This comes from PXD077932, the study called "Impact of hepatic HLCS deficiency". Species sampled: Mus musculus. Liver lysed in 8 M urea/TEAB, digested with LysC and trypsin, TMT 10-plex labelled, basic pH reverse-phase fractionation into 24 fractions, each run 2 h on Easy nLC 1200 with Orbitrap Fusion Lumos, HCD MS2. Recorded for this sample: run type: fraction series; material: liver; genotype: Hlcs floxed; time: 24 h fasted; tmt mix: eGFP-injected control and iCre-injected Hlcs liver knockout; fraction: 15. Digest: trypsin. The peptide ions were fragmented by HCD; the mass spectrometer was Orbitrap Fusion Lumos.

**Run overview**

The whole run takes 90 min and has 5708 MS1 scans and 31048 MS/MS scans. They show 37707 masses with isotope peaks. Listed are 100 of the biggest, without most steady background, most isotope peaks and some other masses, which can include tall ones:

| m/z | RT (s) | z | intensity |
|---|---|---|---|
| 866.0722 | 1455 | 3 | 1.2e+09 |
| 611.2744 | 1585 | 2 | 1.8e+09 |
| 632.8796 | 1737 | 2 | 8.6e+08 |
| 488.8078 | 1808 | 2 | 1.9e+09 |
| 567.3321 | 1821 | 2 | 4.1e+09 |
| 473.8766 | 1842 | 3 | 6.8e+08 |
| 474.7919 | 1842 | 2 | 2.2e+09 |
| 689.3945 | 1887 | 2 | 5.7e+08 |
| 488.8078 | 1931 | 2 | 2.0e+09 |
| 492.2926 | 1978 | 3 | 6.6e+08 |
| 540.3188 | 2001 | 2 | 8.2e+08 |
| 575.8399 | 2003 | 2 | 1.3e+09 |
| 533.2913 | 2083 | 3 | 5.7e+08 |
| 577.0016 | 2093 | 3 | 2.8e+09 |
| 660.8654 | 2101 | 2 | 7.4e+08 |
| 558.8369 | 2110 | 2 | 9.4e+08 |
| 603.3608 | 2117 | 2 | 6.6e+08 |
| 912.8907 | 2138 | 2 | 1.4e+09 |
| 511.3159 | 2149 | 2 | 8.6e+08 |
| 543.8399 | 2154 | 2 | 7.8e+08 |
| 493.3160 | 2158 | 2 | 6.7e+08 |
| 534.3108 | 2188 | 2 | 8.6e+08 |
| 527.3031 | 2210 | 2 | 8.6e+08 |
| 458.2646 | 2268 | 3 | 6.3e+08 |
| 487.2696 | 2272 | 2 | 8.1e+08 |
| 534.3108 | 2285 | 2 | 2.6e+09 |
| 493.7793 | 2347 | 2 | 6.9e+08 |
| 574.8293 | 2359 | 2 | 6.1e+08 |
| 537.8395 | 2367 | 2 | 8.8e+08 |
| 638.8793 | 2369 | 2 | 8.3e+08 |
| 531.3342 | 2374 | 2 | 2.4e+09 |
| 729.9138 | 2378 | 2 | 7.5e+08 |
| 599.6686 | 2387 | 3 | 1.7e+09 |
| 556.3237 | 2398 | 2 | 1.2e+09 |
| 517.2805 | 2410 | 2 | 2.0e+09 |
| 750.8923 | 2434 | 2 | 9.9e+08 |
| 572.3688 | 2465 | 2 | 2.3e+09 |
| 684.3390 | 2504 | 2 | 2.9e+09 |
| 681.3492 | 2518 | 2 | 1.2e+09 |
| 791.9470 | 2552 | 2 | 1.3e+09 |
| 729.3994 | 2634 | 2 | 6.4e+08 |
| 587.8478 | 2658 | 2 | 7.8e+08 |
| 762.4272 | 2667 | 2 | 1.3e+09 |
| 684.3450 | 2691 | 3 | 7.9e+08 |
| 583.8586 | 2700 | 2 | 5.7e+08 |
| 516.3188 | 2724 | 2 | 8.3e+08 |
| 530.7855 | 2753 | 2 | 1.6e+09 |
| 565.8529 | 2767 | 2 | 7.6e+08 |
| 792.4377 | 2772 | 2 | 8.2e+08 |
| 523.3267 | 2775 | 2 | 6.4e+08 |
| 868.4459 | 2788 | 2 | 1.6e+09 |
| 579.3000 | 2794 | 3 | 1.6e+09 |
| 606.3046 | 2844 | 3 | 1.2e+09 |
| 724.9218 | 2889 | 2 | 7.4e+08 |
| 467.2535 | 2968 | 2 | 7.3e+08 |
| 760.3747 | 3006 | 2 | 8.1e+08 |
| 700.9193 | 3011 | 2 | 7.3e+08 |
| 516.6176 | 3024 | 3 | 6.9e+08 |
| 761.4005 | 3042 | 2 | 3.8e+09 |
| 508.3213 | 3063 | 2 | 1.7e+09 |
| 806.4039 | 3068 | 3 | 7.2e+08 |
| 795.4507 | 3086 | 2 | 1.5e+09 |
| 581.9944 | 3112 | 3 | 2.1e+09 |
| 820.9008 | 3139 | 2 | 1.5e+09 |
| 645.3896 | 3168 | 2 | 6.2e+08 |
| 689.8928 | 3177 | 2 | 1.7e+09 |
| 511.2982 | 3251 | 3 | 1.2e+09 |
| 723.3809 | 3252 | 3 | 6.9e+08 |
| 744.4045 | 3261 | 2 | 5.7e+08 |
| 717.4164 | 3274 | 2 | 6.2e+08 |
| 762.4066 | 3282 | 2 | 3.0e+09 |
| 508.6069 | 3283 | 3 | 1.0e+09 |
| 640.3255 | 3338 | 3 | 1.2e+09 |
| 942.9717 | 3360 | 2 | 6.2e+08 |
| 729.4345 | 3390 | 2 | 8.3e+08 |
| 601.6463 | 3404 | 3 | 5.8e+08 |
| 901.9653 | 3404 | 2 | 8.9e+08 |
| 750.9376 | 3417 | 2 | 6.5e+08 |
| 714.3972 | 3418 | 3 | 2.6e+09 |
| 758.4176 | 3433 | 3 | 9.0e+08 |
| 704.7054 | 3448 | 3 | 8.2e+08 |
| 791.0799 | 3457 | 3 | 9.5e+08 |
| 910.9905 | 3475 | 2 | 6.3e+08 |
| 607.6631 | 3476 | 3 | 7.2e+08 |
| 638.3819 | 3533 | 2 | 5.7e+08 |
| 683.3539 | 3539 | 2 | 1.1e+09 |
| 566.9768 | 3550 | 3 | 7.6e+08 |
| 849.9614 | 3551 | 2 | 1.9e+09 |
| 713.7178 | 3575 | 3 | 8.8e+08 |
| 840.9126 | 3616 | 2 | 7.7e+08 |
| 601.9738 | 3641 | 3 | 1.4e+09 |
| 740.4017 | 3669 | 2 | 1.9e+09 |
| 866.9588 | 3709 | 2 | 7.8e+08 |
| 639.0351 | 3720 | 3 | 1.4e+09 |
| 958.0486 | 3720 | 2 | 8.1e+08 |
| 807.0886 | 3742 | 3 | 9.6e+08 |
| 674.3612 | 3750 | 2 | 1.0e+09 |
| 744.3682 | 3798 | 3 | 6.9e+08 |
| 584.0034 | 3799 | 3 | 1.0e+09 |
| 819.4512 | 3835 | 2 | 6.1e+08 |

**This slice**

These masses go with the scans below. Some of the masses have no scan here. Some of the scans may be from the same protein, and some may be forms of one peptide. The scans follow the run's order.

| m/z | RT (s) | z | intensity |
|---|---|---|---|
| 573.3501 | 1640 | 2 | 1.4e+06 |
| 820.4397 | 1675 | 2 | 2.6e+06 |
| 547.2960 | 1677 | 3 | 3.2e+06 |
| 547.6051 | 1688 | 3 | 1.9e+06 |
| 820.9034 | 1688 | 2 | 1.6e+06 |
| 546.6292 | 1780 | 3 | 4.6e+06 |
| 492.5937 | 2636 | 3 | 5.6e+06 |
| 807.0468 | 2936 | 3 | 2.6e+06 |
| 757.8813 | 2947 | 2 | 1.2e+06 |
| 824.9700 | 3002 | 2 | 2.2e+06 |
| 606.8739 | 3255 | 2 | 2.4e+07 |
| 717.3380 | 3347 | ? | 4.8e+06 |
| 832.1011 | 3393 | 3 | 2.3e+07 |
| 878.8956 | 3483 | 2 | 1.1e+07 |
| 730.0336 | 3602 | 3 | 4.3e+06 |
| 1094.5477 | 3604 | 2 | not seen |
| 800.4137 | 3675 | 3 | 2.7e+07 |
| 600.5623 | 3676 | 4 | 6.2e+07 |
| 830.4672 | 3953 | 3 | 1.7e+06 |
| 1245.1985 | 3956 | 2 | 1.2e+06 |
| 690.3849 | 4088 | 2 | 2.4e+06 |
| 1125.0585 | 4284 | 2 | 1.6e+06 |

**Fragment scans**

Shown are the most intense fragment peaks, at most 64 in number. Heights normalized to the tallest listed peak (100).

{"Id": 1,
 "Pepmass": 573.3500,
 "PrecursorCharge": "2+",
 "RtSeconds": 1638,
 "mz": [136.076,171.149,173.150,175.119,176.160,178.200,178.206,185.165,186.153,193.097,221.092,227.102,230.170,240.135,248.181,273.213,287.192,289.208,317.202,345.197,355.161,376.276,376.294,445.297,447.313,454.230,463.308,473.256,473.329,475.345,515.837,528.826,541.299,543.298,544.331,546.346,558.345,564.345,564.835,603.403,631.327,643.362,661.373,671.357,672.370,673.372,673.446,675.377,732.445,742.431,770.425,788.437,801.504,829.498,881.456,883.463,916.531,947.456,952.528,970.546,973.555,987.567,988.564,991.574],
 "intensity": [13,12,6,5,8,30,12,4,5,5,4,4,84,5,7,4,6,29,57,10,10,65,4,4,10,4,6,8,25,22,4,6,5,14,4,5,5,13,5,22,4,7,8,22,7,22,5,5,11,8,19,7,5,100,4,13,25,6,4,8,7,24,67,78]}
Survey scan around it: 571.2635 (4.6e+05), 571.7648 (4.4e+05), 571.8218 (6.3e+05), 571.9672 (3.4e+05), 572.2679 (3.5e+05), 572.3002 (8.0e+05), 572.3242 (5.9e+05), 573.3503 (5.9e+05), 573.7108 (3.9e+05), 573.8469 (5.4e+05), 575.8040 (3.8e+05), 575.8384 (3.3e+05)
Potential peptides: unknown

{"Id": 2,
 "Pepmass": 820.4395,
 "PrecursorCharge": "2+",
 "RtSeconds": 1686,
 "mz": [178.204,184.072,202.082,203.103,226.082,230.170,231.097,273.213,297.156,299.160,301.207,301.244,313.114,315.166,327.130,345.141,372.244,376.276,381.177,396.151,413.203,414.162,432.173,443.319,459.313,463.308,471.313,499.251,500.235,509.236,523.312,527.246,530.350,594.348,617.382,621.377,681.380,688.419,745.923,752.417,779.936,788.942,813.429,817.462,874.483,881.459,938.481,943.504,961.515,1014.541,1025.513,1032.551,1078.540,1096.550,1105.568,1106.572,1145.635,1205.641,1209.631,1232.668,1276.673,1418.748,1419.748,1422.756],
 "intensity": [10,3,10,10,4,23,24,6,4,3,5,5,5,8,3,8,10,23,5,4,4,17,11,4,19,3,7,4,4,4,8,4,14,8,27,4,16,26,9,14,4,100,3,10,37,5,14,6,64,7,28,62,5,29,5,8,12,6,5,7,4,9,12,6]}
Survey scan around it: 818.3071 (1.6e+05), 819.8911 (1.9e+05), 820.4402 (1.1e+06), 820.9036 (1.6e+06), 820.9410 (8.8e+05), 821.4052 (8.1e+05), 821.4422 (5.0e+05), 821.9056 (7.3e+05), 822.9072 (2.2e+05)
Potential peptides:
1. (+229.16)-NSLASGEASAM(+15.99)K(+229.16) (prob. 99%)
Peak assignments:
230.170: tag ion
376.276: y(1)
459.313: y(2)-CH4SO
523.312: y(2)
530.350: y(3)-CH4SO
594.348: y(3)
617.382: y(4)-CH4SO
681.380: y(4)
688.419: y(5)-CH4SO
752.417: y(5)
817.462: y(6)-CH4SO
874.483: y(7)-CH4SO
881.459: y(6)
938.481: y(7)
961.515: y(8)-CH4SO
1025.513: y(8)
1032.551: y(9)-CH4SO
1078.540: y(9)-H2O
1096.550: y(9)
1145.635: y(10)-CH4SO
1209.631: y(10)
1232.668: y(11)-CH4SO

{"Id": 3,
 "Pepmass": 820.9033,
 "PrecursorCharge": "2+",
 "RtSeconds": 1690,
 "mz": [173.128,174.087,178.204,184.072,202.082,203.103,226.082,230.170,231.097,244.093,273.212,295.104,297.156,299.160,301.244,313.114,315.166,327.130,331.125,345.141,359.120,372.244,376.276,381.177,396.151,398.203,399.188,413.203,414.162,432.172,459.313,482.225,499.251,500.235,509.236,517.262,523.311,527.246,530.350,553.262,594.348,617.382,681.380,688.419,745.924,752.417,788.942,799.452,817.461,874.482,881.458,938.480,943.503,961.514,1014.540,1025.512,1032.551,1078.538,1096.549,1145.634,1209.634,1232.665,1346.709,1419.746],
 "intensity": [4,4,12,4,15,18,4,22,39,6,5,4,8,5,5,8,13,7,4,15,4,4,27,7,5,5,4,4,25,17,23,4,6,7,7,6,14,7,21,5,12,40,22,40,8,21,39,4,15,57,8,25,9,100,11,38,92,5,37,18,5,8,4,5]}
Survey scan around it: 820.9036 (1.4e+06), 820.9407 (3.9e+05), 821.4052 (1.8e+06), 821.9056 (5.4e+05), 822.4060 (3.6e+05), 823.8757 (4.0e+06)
Compared with scan 2, the neutral mass is about 0.93 Da heavier. The peaks in common include that scan's y(3), y(4), y(5), y(6), y(7), y(8), y(9) and y(10).
Potential peptides:
1. TENSLASGEASAM(+15.99)K(+229.16) (prob. 99%)
Peak assignments:
203.103: a(2)
230.170: tag ion
231.097: b(2)
297.156: internal-NSL-H2O
313.114: internal-ENS-H2O
315.166: internal-NSL
327.130: b(3)-H2O
331.125: internal-ENS
345.141: b(3)
376.276: y(1)
414.162: b(4)-H2O
432.172: b(4)
459.313: y(2)-CH4SO
523.311: y(2)
527.246: b(5)-H2O
530.350: y(3)-CH4SO
594.348: y(3)
617.382: y(4)-CH4SO
681.380: y(4)
688.419: y(5)-CH4SO
752.417: y(5)
817.461: y(6)-CH4SO
874.482: y(7)-CH4SO
881.458: y(6)
938.480: y(7)
961.514: y(8)-CH4SO
1025.512: y(8)
1032.551: y(9)-CH4SO
1078.538: y(9)-H2O
1096.549: y(9)
1145.634: y(10)-CH4SO
1209.634: y(10)
1232.665: y(11)-CH4SO
1346.709: y(12)-CH4SO

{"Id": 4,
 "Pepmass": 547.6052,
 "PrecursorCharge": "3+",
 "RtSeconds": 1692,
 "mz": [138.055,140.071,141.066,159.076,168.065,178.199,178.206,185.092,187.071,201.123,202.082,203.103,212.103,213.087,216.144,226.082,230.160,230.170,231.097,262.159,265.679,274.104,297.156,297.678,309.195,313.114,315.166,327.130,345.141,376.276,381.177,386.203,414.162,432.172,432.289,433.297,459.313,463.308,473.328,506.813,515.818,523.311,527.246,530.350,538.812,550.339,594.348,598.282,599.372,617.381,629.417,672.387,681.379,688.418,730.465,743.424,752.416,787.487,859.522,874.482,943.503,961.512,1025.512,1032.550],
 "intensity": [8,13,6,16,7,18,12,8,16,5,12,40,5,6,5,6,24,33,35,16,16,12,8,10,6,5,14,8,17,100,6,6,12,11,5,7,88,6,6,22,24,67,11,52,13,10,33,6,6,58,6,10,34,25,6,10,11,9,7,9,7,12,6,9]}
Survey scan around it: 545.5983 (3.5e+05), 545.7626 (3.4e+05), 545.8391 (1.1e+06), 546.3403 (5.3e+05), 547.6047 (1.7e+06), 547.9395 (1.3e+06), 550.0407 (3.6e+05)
Same neutral mass as scan 3, at another charge and at about the same time. Shared peaks include scan 3's b(3), b(4), y(1), y(2), y(3), y(4), y(5) and y(8).
Potential peptides:
1. TENSLASGEASAM(+15.99)K(+229.16) (prob. 99%)
Peak assignments:
203.103: a(2)
213.087: b(2)-H2O
230.160: y(2)-CH4SO²⁺
230.170: tag ion
231.097: b(2)
262.159: y(2)²⁺
265.679: y(3)-CH4SO²⁺
274.104: internal-SGE
297.156: internal-NSL-H2O
297.678: y(3)²⁺
315.166: internal-NSL
327.130: b(3)-H2O
345.141: b(3)
376.276: y(1)
386.203: internal-NSLA
414.162: b(4)-H2O
432.172: b(4)
459.313: y(2)-CH4SO
523.311: y(2)
527.246: b(5)-H2O
530.350: y(3)-CH4SO
594.348: y(3)
598.282: b(6)-H2O
617.381: y(4)-CH4SO
681.379: y(4)
688.418: y(5)-CH4SO
752.416: y(5)
874.482: y(7)-CH4SO
961.512: y(8)-CH4SO
1025.512: y(8)
1032.550: y(9)-CH4SO

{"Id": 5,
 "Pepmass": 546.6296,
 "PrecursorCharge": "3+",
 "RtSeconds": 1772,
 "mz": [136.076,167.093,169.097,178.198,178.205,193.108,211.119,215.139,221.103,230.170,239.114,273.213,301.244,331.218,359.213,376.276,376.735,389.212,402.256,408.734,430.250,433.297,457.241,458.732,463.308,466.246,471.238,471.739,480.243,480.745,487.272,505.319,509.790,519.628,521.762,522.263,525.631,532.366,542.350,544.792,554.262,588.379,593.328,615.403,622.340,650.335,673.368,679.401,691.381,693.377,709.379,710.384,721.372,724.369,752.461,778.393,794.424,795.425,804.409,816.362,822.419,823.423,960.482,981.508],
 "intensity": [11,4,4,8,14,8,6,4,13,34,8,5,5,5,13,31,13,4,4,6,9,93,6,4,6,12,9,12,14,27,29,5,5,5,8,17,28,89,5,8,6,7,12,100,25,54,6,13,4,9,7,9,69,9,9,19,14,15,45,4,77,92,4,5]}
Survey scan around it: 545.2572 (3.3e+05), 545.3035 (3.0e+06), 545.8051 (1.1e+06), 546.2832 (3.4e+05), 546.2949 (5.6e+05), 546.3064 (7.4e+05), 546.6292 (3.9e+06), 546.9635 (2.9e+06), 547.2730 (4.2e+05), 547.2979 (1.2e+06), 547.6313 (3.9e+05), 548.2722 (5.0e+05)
Potential peptides:
1. (+229.16)-EAGYATHM(+15.99)VGK(+229.16) (prob. 99%)
Peak assignments:
136.076: Imm-Y
211.119: internal-TH-CO
221.103: internal-TH-H2O
230.170: tag ion
239.114: internal-TH
331.218: a(1)
359.213: b(1)
376.276: y(1)
376.735: y(5)-CH4SO²⁺
402.256: a(2)
408.734: y(5)²⁺
430.250: b(2)
433.297: y(2)
471.238: b(7)-H2O²⁺
480.243: b(7)²⁺
487.272: b(3)
532.366: y(3)
615.403: y(4)-CH4SO
622.340: a(4)
650.335: b(4)
679.401: y(4)
693.377: a(5)
721.372: b(5)
752.461: y(5)-CH4SO
794.424: a(6)
804.409: b(6)-H2O
822.419: b(6)

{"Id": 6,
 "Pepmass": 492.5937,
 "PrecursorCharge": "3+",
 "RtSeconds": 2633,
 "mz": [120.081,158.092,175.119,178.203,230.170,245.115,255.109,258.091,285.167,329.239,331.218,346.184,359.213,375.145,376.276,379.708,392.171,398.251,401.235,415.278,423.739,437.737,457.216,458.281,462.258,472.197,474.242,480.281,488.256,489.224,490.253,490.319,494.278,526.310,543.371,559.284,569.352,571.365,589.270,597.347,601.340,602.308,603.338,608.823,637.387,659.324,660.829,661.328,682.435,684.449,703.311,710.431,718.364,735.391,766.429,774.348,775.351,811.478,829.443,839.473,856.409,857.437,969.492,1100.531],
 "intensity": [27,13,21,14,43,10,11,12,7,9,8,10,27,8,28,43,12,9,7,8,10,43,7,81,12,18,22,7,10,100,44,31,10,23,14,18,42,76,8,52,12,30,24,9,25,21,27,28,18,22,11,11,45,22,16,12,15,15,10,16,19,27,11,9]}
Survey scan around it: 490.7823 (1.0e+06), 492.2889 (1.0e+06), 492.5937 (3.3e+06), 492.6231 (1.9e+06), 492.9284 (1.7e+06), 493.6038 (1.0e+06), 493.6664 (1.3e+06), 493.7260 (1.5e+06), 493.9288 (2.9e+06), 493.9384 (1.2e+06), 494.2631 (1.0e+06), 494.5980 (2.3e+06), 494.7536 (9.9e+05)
Potential peptides:
1. (+229.16)-EMIDRIPC(+57.02)GR (prob. 99%)
Peak assignments:
158.092: y(1)-NH3
175.119: y(1)
230.170: tag ion
245.115: y(4)²⁺
331.218: a(1)
359.213: b(1)
375.145: y(3)-NH3
379.708: y(6)²⁺
392.171: y(3)
437.737: b(5)²⁺
462.258: a(2)
472.197: y(4)-NH3
489.224: y(4)
490.253: b(2)
494.278: b(6)²⁺
559.284: y(9)²⁺
602.308: y(5)
603.338: b(3)
718.364: b(4)
856.409: y(7)-NH3
857.437: b(5)-NH3
969.492: y(8)-NH3
1100.531: y(9)-NH3

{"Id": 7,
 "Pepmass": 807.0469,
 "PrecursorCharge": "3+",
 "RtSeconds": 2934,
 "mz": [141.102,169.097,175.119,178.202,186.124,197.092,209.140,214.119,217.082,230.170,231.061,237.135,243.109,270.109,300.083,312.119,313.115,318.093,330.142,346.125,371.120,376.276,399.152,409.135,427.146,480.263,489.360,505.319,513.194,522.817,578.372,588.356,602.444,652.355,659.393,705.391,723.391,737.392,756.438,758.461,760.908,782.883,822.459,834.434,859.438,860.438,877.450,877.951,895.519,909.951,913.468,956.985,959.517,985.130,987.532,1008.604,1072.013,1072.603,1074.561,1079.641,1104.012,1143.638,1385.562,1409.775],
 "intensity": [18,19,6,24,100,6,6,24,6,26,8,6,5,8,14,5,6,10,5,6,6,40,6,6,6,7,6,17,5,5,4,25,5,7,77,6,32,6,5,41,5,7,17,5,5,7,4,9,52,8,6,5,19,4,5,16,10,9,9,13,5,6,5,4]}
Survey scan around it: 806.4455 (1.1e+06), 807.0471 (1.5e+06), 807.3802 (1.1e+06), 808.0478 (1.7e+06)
Potential peptides:
1. NVDDSASEESNQALHVAM(+15.99)EK(+229.16) (prob. 90%)
Peak assignments:
186.124: a(2)
197.092: b(2)-NH3
214.119: b(2)
230.170: tag ion
300.083: internal-DDS-H2O
312.119: b(3)-NH3
318.093: internal-DDS
330.142: internal-SNQ
346.125: internal-SEE
376.276: y(1)
427.146: b(4)-NH3
480.263: y(6)²⁺
505.319: y(2)
513.194: b(5)-H2O
588.356: y(3)-CH4SO
652.355: y(3)
659.393: y(4)-CH4SO
723.391: y(4)
758.461: y(5)-CH4SO
822.459: y(5)
895.519: y(6)-CH4SO
959.517: y(6)
1008.604: y(7)-CH4SO
1072.603: y(7)
1079.641: y(8)-CH4SO
1143.638: y(8)

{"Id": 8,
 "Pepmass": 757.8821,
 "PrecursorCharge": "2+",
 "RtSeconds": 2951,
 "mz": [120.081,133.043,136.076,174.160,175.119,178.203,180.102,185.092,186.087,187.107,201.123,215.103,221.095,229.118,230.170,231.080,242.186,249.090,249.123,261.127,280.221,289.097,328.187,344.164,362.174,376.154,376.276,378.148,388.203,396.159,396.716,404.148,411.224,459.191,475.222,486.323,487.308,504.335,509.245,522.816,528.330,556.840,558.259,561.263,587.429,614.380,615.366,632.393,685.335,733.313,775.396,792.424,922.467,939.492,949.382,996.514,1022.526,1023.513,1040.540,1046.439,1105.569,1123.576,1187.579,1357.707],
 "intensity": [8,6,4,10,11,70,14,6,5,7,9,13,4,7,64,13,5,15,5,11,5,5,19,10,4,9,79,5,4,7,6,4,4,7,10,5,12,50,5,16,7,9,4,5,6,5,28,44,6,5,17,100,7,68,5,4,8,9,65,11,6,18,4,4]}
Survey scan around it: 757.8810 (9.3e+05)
Potential peptides:
1. VDIM(+15.99)TFC(+57.02)QQK(+229.16) (prob. 99%)
Peak assignments:
120.081: Imm-F
133.043: Imm-C(cam)
187.107: a(2)
201.123: internal-DI-CO
215.103: b(2)
221.095: internal-M(+15.99)T-CO
229.118: internal-DI
230.170: tag ion
231.080: internal-M(+15.99)T-H2O
249.090: internal-M(+15.99)T
249.123: internal-TF
261.127: internal-IM(+15.99)
289.097: internal-C(+57.02)Q
328.187: b(3)
344.164: internal-IM(+15.99)T-H2O
362.174: internal-IM(+15.99)T
376.154: internal-DIM(+15.99)
376.276: y(1)
378.148: internal-M(+15.99)TF-H2O
396.159: internal-M(+15.99)TF
411.224: b(4)-CH4SO
475.222: b(4)
486.323: y(2)-H2O
487.308: y(2)-NH3
504.335: y(2)
509.245: internal-IM(+15.99)TF
558.259: b(5)-H2O
614.380: y(3)-H2O
615.366: y(3)-NH3
632.393: y(3)
775.396: y(4)-NH3
792.424: y(4)
922.467: y(5)-NH3
939.492: y(5)
1022.526: y(6)-H2O
1023.513: y(6)-NH3
1040.540: y(6)
1123.576: y(7)-CH4SO
1187.579: y(7)

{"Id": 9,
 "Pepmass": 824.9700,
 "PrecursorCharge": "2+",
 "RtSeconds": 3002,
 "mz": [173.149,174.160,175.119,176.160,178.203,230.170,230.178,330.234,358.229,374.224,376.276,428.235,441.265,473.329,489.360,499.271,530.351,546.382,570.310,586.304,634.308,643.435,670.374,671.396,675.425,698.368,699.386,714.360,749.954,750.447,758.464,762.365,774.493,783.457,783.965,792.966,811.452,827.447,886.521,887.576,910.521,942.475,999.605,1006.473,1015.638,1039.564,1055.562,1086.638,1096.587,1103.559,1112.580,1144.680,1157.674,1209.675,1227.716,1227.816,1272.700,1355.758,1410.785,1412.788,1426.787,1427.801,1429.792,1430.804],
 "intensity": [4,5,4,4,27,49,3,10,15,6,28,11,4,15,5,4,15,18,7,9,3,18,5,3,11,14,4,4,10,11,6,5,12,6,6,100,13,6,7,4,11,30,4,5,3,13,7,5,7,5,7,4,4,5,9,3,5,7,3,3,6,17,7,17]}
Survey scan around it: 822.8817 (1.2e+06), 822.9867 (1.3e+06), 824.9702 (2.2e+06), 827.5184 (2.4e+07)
Potential peptides:
1. (+229.16)-QM(+15.99)EQIVEGIK(+229.16) (prob. 99%)
Peak assignments:
230.170: tag ion
330.234: a(1)
358.229: b(1)
376.276: y(1)
441.265: b(2)-CH4SO
489.360: y(2)
546.382: y(3)
570.310: b(3)-CH4SO
634.308: b(3)
675.425: y(4)
698.368: b(4)-CH4SO
762.365: b(4)
774.493: y(5)
811.452: b(5)-CH4SO
887.576: y(6)
910.521: b(6)-CH4SO
1015.638: y(7)
1039.564: b(7)-CH4SO
1096.587: b(8)-CH4SO
1103.559: b(7)
1144.680: y(8)
1209.675: b(9)-CH4SO
1227.716: y(9)-CH4SO

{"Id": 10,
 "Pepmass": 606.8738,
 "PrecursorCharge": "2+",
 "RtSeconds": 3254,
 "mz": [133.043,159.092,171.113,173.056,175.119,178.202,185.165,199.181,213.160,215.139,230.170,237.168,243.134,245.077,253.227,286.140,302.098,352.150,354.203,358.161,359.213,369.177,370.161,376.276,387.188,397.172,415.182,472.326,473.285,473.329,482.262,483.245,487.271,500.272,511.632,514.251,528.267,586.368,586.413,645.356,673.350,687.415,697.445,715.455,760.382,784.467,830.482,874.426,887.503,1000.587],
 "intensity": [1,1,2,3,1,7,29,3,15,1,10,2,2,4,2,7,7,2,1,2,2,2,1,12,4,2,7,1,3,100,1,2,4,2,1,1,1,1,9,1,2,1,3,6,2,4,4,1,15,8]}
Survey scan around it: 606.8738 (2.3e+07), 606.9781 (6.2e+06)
Potential peptides:
1. VILGDELPK(+229.16) (prob. 99%)
Peak assignments:
171.113: internal-LG
173.056: internal-GD
185.165: a(2)
213.160: b(2)
215.139: internal-EL-CO
230.170: tag ion
243.134: internal-EL
245.077: internal-DE
286.140: internal-LGD
302.098: internal-GDE
358.161: internal-DEL
376.276: y(1)
415.182: internal-LGDE
473.329: y(2)
586.413: y(3)
697.445: y(4)-H2O
715.455: y(4)
830.482: y(5)
887.503: y(6)
1000.587: y(7)

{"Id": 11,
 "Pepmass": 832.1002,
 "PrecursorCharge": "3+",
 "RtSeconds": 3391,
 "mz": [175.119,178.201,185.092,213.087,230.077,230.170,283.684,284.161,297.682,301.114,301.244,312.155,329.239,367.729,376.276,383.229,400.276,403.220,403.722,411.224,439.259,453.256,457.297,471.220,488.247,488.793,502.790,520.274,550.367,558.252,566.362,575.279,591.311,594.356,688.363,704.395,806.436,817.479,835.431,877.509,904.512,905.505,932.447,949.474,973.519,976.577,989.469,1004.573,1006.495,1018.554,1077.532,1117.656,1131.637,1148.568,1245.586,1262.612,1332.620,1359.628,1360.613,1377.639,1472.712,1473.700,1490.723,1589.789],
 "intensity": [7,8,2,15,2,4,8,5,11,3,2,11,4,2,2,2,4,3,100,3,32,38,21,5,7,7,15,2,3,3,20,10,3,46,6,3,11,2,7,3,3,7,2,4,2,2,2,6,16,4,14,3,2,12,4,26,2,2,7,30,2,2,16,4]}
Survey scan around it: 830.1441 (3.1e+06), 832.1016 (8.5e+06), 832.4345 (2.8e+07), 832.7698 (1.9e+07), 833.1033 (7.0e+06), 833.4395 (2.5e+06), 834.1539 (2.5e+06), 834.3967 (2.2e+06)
Potential peptides:
1. (+229.16)-VAGHPDVVIN(+0.98)NAAGNFISPSER (prob. 98%)
Peak assignments:
175.119: y(1)
185.092: internal-SP
213.087: internal-PD
230.077: internal-N(+0.98)N
230.170: tag ion
297.682: b(4)²⁺
301.114: internal-N(+0.98)NA
301.244: a(1)
312.155: internal-PDV
329.239: b(1)
400.276: b(2)
403.722: b(6)²⁺
411.224: internal-PDVV
453.256: b(7)²⁺
457.297: b(3)
471.220: y(4)-NH3
488.247: y(4)
502.790: b(8)²⁺
558.252: y(5)-NH3
566.362: a(4)
575.279: y(5)
594.356: b(4)
688.363: y(6)
806.436: b(6)
835.431: y(7)
877.509: a(7)
905.505: b(7)
932.447: y(8)-NH3
949.474: y(8)
976.577: a(8)
989.469: y(9)-NH3
1004.573: b(8)
1006.495: y(9)
1077.532: y(10)
1117.656: b(9)
1148.568: y(11)
1245.586: y(12)-NH3
1262.612: y(12)
1359.628: y(13)-H2O
1360.613: y(13)-NH3
1377.639: y(13)
1472.712: y(14)-H2O
1473.700: y(14)-NH3
1490.723: y(14)
1589.789: y(15)

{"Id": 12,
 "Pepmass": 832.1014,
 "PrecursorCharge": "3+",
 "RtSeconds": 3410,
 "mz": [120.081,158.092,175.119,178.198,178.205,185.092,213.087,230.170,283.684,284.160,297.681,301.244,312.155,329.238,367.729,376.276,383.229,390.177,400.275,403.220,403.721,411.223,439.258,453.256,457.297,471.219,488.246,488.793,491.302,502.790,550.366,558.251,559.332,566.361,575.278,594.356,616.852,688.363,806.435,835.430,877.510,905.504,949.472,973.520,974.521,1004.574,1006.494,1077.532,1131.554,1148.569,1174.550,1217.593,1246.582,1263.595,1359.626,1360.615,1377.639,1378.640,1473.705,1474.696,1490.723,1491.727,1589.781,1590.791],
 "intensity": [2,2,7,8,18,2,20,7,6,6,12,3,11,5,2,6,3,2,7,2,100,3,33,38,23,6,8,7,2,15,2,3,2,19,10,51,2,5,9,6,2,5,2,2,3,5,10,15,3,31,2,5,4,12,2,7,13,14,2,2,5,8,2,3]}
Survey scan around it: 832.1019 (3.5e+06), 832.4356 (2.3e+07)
Same precursor as scan 11 and at about the same time. A modification may sit on another residue here, which would move the fragments between the two sites. Recurring here: that scan's y(7), y(8), y(9), y(10), y(11), y(13), y(14) and y(15).
Potential peptides:
1. (+229.16)-VAGHPDVVINN(+0.98)AAGNFISPSER (prob. 98%)
Peak assignments:
120.081: Imm-F
158.092: y(1)-NH3
175.119: y(1)
185.092: internal-SP
213.087: internal-PD
230.170: tag ion
297.681: b(4)²⁺
301.244: a(1)
312.155: internal-PDV
329.238: b(1)
390.177: internal-AGNF
400.275: b(2)
403.721: b(6)²⁺
411.223: internal-PDVV
453.256: b(7)²⁺
457.297: b(3)
471.219: y(4)-NH3
488.246: y(4)
502.790: b(8)²⁺
558.251: y(5)-NH3
559.332: b(9)²⁺
566.361: a(4)
575.278: y(5)
594.356: b(4)
688.363: y(6)
806.435: b(6)
835.430: y(7)
877.510: a(7)
905.504: b(7)
949.472: y(8)
1004.574: b(8)
1006.494: y(9)
1077.532: y(10)
1148.569: y(11)
1263.595: y(12)
1359.626: y(13)-H2O
1360.615: y(13)-NH3
1377.639: y(13)
1378.640: y(13)+i
1473.705: y(14)-NH3
1490.723: y(14)
1491.727: y(14)+i
1589.781: y(15)
1590.791: y(15)+i

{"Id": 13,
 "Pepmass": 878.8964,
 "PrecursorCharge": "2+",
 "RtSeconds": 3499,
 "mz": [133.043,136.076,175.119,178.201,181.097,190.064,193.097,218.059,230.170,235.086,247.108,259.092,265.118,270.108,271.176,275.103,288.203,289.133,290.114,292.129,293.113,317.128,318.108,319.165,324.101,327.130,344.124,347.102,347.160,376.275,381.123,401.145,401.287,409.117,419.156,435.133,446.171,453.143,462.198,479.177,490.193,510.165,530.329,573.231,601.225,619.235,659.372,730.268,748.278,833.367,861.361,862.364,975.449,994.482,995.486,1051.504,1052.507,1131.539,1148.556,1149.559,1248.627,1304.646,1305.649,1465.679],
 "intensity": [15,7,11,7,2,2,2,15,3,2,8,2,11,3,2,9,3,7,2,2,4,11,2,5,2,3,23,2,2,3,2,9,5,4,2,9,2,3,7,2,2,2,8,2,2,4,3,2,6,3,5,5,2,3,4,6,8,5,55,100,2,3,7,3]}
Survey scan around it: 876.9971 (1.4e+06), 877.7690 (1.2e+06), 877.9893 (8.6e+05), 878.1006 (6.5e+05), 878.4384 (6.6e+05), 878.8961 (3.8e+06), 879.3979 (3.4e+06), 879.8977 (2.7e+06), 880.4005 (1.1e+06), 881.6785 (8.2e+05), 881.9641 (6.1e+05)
Potential peptides:
1. EYC(+57.02)GVPGDGYEELIR (prob. 99%)
Peak assignments:
133.043: Imm-C(cam)
136.076: Imm-Y
175.119: y(1)
265.118: a(2)
270.108: internal-PGD
271.176: y(2)-NH3
275.103: b(2)-H2O
288.203: y(2)
293.113: b(2)
317.128: internal-C(+57.02)GV
327.130: internal-PGDG
381.123: internal-YC(+57.02)G
401.287: y(3)
435.133: b(3)-H2O
453.143: b(3)
479.177: internal-GYEE
490.193: internal-PGDGY
510.165: b(4)
530.329: y(4)
619.235: internal-PGDGYE
659.372: y(5)
994.482: y(8)
1051.504: y(9)
1131.539: y(10)-NH3
1148.556: y(10)
1304.646: y(12)

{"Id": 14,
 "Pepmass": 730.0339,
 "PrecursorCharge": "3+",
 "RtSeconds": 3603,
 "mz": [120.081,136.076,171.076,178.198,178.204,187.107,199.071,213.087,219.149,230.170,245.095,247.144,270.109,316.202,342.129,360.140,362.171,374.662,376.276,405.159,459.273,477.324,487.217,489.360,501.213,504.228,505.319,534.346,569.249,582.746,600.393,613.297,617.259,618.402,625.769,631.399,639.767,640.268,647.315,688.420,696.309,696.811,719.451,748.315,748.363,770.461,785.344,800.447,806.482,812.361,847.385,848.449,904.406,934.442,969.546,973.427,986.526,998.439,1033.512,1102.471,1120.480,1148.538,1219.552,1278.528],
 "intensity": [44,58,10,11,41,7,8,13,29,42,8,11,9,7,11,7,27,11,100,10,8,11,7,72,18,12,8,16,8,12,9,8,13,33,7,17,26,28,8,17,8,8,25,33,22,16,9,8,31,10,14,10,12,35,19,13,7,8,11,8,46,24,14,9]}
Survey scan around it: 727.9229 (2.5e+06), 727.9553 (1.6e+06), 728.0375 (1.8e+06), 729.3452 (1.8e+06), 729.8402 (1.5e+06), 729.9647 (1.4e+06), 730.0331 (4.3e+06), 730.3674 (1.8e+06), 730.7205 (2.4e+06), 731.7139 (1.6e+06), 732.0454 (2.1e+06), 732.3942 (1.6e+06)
Potential peptides:
1. VPFC(+57.02)PM(+15.99)VGSEVYSTEIK(+229.16) (prob. 95%)
Peak assignments:
120.081: Imm-F
136.076: Imm-Y
230.170: tag ion
245.095: internal-PM(+15.99)
316.202: a(3)
376.276: y(1)
405.159: internal-PFC(+57.02)
489.360: y(2)
504.228: b(4)
600.393: y(3)-H2O
617.259: internal-PM(+15.99)VGSE
618.402: y(3)
719.451: y(4)
748.315: b(6)
806.482: y(5)
847.385: b(7)
904.406: b(8)
969.546: y(6)
973.427: b(9)-H2O
1102.471: b(10)-H2O
1120.480: b(10)
1219.552: b(11)

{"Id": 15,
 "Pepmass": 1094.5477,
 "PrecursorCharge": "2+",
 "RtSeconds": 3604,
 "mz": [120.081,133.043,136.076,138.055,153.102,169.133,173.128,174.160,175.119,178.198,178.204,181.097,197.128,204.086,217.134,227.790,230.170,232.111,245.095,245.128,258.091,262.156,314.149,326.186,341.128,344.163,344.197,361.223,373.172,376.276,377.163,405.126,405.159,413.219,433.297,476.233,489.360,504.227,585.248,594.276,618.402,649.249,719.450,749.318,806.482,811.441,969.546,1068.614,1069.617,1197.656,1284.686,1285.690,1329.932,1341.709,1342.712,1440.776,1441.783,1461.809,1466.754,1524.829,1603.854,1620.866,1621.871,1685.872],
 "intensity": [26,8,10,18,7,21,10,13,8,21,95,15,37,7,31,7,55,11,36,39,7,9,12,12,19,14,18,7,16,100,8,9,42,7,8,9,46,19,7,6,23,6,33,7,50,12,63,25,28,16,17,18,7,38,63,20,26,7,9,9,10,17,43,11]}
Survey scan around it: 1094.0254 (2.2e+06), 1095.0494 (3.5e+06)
The same neutral mass as scan 14, at another charge and at about the same time. Recurring here: that scan's b(4), y(1), y(2), y(3), y(4), y(5) and y(6).
Potential peptides:
1. VPFC(+57.02)PM(+15.99)VGSEVYSTEIK(+229.16) (prob. 95%)
Peak assignments:
120.081: Imm-F
133.043: Imm-C(cam)
136.076: Imm-Y
169.133: a(2)
197.128: b(2)
217.134: internal-PF-CO
230.170: tag ion
245.095: internal-PM(+15.99)
245.128: internal-PF
258.091: internal-C(+57.02)P
326.186: b(3)-H2O
344.163: internal-PM(+15.99)V
344.197: b(3)
373.172: internal-VGSE
376.276: y(1)
405.126: internal-C(+57.02)PM(+15.99)
405.159: internal-PFC(+57.02)
476.233: a(4)
489.360: y(2)
504.227: b(4)
618.402: y(3)
649.249: internal-PFC(+57.02)PM(+15.99)
719.450: y(4)
806.482: y(5)
969.546: y(6)
1068.614: y(7)
1069.617: y(7)+i
1197.656: y(8)
1284.686: y(9)
1285.690: y(9)+i
1341.709: y(10)
1440.776: y(11)
1441.783: y(11)+i
1620.866: y(13)-CH4SO

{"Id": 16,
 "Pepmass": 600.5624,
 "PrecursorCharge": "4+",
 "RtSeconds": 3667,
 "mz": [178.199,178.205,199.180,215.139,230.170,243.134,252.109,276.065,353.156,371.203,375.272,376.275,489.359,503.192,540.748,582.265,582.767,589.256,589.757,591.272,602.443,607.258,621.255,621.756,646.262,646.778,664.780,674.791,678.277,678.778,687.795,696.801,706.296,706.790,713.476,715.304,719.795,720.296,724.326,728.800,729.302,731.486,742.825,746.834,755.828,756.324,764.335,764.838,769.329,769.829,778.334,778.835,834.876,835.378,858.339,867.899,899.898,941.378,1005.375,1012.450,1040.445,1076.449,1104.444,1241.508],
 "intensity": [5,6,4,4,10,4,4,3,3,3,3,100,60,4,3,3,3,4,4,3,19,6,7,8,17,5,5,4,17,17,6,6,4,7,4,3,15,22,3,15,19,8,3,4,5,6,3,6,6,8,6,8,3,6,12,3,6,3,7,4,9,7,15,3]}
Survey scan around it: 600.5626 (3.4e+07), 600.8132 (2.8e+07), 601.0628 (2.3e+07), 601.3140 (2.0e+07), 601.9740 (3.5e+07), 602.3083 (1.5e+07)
Potential peptides:
1. C(+57.02)DVRDPDM(+15.99)VHNTVLELIK(+229.16) (prob. 99%)
Peak assignments:
215.139: internal-LE-CO
230.170: tag ion
243.134: internal-LE
252.109: internal-HN
276.065: b(2)
353.156: internal-HNT
371.203: internal-DVR
376.275: y(1)
489.359: y(2)
503.192: b(8)²⁺
602.443: y(3)
621.255: b(10)²⁺
621.756: b(10)²⁺+i
646.262: b(5)
678.277: b(11)²⁺
678.778: b(11)²⁺+i
713.476: y(4)-H2O
719.795: b(12)-H2O²⁺
720.296: b(12)-H2O²⁺+i
728.800: b(12)²⁺
729.302: b(12)²⁺+i
731.486: y(4)
769.329: b(13)-H2O²⁺
769.829: b(13)-H2O²⁺+i
778.334: b(13)²⁺
778.835: b(13)²⁺+i
834.876: b(14)²⁺
858.339: b(7)
941.378: b(8)-CH4SO
1005.375: b(8)
1040.445: b(9)-CH4SO
1076.449: a(9)
1104.444: b(9)
1241.508: b(10)

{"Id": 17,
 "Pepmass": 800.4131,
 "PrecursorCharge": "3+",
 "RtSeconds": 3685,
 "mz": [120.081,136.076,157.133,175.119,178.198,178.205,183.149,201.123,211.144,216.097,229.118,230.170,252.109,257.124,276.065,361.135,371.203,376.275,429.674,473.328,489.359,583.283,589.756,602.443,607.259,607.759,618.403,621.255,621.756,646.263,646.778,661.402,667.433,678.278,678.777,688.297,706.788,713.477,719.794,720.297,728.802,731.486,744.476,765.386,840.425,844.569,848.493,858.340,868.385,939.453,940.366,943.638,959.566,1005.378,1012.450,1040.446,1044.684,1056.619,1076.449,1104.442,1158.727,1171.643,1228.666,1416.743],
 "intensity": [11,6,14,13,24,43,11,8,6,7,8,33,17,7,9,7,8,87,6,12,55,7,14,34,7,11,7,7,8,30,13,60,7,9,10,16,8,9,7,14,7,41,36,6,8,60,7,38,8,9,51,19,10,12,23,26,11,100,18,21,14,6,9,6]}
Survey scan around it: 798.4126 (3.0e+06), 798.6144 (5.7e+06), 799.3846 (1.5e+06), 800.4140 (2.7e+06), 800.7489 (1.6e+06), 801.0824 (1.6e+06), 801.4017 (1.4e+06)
The same neutral mass as scan 16, in a different charge state and at about the same time. Shared peaks include that scan's b(9), b(10)²⁺, b(11)²⁺, b(12)²⁺, y(1), y(2), y(3) and y(4).
Potential peptides:
1. C(+57.02)DVRDPDM(+15.99)VHNTVLELIK(+229.16) (prob. 99%)
Peak assignments:
201.123: internal-TV
216.097: internal-NT
230.170: tag ion
252.109: internal-HN
276.065: b(2)
371.203: internal-DVR
376.275: y(1)
429.674: b(7)²⁺
489.359: y(2)
602.443: y(3)
621.255: b(10)²⁺
621.756: b(10)²⁺+i
646.263: b(5)
678.278: b(11)²⁺
678.777: b(11)²⁺+i
713.477: y(4)-H2O
719.794: b(12)-H2O²⁺
728.802: b(12)²⁺
731.486: y(4)
844.569: y(5)
858.340: b(7)
943.638: y(6)
1005.378: b(8)
1040.446: b(9)-CH4SO
1044.684: y(7)
1076.449: a(9)
1104.442: b(9)
1158.727: y(8)

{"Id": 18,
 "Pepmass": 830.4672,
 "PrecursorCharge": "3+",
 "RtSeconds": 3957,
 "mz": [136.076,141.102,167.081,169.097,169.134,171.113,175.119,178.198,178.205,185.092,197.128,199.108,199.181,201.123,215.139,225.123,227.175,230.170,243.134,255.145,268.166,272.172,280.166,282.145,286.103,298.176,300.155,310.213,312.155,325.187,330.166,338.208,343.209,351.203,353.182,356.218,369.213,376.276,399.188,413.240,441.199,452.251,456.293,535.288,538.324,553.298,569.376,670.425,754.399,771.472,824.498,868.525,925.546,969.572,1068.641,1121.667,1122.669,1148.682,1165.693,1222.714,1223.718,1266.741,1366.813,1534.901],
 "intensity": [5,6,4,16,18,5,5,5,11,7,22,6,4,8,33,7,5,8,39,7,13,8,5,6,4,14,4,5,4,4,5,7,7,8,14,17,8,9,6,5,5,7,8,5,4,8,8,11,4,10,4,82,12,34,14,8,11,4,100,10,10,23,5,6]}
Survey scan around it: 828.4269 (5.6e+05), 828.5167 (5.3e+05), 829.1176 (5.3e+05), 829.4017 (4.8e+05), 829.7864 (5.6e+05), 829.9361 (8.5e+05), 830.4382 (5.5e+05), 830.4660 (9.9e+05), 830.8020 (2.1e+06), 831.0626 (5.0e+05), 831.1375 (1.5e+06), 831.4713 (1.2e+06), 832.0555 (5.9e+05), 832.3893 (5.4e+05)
Potential peptides:
1. ELILSSEPSPAVTPVTPTTLIAPR (prob. 99%)
Peak assignments:
141.102: internal-PA-CO
167.081: internal-PS-H2O
169.097: internal-PA
169.134: internal-PV-CO
171.113: internal-AV
175.119: y(1)
185.092: internal-PS
197.128: internal-PV
199.108: internal-TP
199.181: internal-LI-CO
201.123: internal-LS
215.139: a(2)
225.123: b(2)-H2O
227.175: internal-LI
243.134: b(2)
255.145: y(2)-NH3
268.166: internal-PAV
272.172: y(2)
280.166: internal-VTP-H2O
282.145: internal-PSP
298.176: internal-VTP
300.155: internal-TPT
338.208: b(3)-H2O
343.209: y(3)
353.182: internal-PSPA
356.218: b(3)
369.213: internal-PAVT
413.240: internal-PTTL
452.251: internal-PSPAV
456.293: y(4)
538.324: b(5)-H2O
553.298: internal-PSPAVT
569.376: y(5)
670.425: y(6)
754.399: b(7)-H2O
771.472: y(7)
868.525: y(8)
969.572: y(9)
1068.641: y(10)
1165.693: y(11)
1266.741: y(12)

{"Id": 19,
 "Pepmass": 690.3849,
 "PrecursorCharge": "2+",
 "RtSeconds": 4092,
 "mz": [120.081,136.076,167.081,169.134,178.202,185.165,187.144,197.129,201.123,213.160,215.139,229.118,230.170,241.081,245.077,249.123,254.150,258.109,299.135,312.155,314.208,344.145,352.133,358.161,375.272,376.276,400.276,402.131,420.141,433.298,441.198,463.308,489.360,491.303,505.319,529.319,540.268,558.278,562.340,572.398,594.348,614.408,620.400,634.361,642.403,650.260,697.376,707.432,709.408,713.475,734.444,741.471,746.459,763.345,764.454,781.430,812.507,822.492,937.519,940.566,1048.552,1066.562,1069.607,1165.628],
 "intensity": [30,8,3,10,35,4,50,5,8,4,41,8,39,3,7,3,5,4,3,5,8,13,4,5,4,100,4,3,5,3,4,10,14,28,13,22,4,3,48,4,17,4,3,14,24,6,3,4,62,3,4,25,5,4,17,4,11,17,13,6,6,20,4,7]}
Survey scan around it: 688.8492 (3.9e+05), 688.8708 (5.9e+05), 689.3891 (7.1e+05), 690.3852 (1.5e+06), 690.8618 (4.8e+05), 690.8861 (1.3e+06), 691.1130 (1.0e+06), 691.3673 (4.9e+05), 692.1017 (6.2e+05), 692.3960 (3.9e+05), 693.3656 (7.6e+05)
Potential peptides:
1. TLVEDLFADK(+229.16) (prob. 99%)
Peak assignments:
120.081: Imm-F
185.165: internal-LV-CO
187.144: a(2)
197.129: b(2)-H2O
201.123: internal-VE-CO
213.160: internal-LV
215.139: b(2)
229.118: internal-VE
230.170: tag ion
245.077: internal-ED
314.208: b(3)
344.145: internal-VED
358.161: internal-EDL
376.276: y(1)
491.303: y(2)
540.268: b(5)-H2O
558.278: b(5)
562.340: y(3)
709.408: y(4)
822.492: y(5)
937.519: y(6)
1048.552: y(7)-H2O
1066.562: y(7)
1165.628: y(8)

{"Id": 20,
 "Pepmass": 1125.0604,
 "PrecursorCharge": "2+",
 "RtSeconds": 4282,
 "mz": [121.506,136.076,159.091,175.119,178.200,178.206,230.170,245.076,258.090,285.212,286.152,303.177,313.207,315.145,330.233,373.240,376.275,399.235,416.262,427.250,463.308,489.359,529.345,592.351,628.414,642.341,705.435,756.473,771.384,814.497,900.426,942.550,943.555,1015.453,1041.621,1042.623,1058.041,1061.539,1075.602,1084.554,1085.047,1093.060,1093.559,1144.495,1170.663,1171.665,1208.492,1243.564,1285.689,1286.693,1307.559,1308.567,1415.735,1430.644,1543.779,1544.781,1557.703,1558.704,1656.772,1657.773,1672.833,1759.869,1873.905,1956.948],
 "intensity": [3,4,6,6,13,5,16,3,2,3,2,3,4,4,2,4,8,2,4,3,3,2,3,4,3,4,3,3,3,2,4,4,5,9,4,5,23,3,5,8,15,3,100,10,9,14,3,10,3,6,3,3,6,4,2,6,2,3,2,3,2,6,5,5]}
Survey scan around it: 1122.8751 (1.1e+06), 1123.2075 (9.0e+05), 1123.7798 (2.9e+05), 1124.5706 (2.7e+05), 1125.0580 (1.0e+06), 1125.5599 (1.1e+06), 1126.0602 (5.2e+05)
Potential peptides:
1. (+229.16)-M(+15.99)NSQEEDEVWQVIIGAR (prob. 90%)
Peak assignments:
159.091: Imm-W
175.119: y(1)
230.170: tag ion
286.152: y(3)-NH3
303.177: y(3)
399.235: y(4)-NH3
416.262: y(4)
427.250: b(2)-CH4SO
529.345: y(5)
628.414: y(6)
642.341: b(4)-CH4SO
756.473: y(7)
771.384: b(5)-CH4SO
900.426: b(6)-CH4SO
942.550: y(8)
943.555: y(8)+i
1015.453: b(7)-CH4SO
1041.621: y(9)
1093.060: parent-CH4SO²⁺
1144.495: b(8)-CH4SO
1170.663: y(10)
1208.492: b(8)
1243.564: b(9)-CH4SO
1285.689: y(11)
1307.559: b(9)
1308.567: b(9)+i
1543.779: y(13)
1557.703: b(11)-CH4SO
1558.704: b(11)-CH4SO+i
1656.772: b(12)-CH4SO
1657.773: b(12)-CH4SO+i

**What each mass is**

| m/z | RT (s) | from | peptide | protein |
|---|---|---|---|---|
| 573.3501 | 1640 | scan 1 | unknown | - |
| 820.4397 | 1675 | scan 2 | (+229.16)-NSLASGEASAM(+15.99)K(+229.16) | Sart3 |
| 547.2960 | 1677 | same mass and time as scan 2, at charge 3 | (+229.16)-NSLASGEASAM(+15.99)K(+229.16) | Sart3 |
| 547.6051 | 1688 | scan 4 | TENSLASGEASAM(+15.99)K(+229.16) | Sart3 |
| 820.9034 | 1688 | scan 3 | TENSLASGEASAM(+15.99)K(+229.16) | Sart3 |
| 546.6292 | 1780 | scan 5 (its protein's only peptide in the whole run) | (+229.16)-EAGYATHM(+15.99)VGK(+229.16) | Arsb (rests on one peptide) |
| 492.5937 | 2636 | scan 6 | (+229.16)-EMIDRIPC(+57.02)GR | Decr1 |
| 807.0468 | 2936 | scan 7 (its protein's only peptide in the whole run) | NVDDSASEESNQALHVAM(+15.99)EK(+229.16) | Golga2 (rests on one peptide) |
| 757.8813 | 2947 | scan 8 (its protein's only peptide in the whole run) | VDIM(+15.99)TFC(+57.02)QQK(+229.16) | Sec16b (rests on one peptide) |
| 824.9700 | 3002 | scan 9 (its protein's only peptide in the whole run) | (+229.16)-QM(+15.99)EQIVEGIK(+229.16) | Ccdc93 (rests on one peptide) |
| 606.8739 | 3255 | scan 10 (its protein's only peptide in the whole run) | VILGDELPK(+229.16) | Psmb9 (rests on one peptide) |
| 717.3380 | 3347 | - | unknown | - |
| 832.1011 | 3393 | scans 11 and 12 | (+229.16)-VAGHPDVVIN(+0.98)NAAGNFISPSER | Decr1 |
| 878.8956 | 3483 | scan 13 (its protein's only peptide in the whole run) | EYC(+57.02)GVPGDGYEELIR | Ambp (rests on one peptide) |
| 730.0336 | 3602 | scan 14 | VPFC(+57.02)PM(+15.99)VGSEVYSTEIK(+229.16) | Ruvbl1 |
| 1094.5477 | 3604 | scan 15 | VPFC(+57.02)PM(+15.99)VGSEVYSTEIK(+229.16) | Ruvbl1 |
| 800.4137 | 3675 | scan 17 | C(+57.02)DVRDPDM(+15.99)VHNTVLELIK(+229.16) | Decr1 |
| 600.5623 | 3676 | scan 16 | C(+57.02)DVRDPDM(+15.99)VHNTVLELIK(+229.16) | Decr1 |
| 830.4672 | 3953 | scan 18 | ELILSSEPSPAVTPVTPTTLIAPR | Snx2 |
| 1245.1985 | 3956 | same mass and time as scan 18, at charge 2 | ELILSSEPSPAVTPVTPTTLIAPR | Snx2 |
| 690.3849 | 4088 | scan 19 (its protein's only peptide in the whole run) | TLVEDLFADK(+229.16) | Snrnp200 (rests on one peptide) |
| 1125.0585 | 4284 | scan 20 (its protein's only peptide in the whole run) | (+229.16)-M(+15.99)NSQEEDEVWQVIIGAR | Diablo (rests on one peptide) |

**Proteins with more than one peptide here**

- Scans 2, 3 and 4: 2 peptides of Spliceosome associated factor 3, U4/U6 recycling protein (Sart3, Q9JLI8). These scans cover residues 648-661 of its 962 residues.
- Scans 6, 11, 12, 16 and 17: 3 peptides of 2,4-dienoyl-CoA reductase [(3E)-enoyl-CoA-producing], mitochondrial (Decr1, Q9CQ62). These scans cover residues 116-155 and 261-270 of its 335 residues.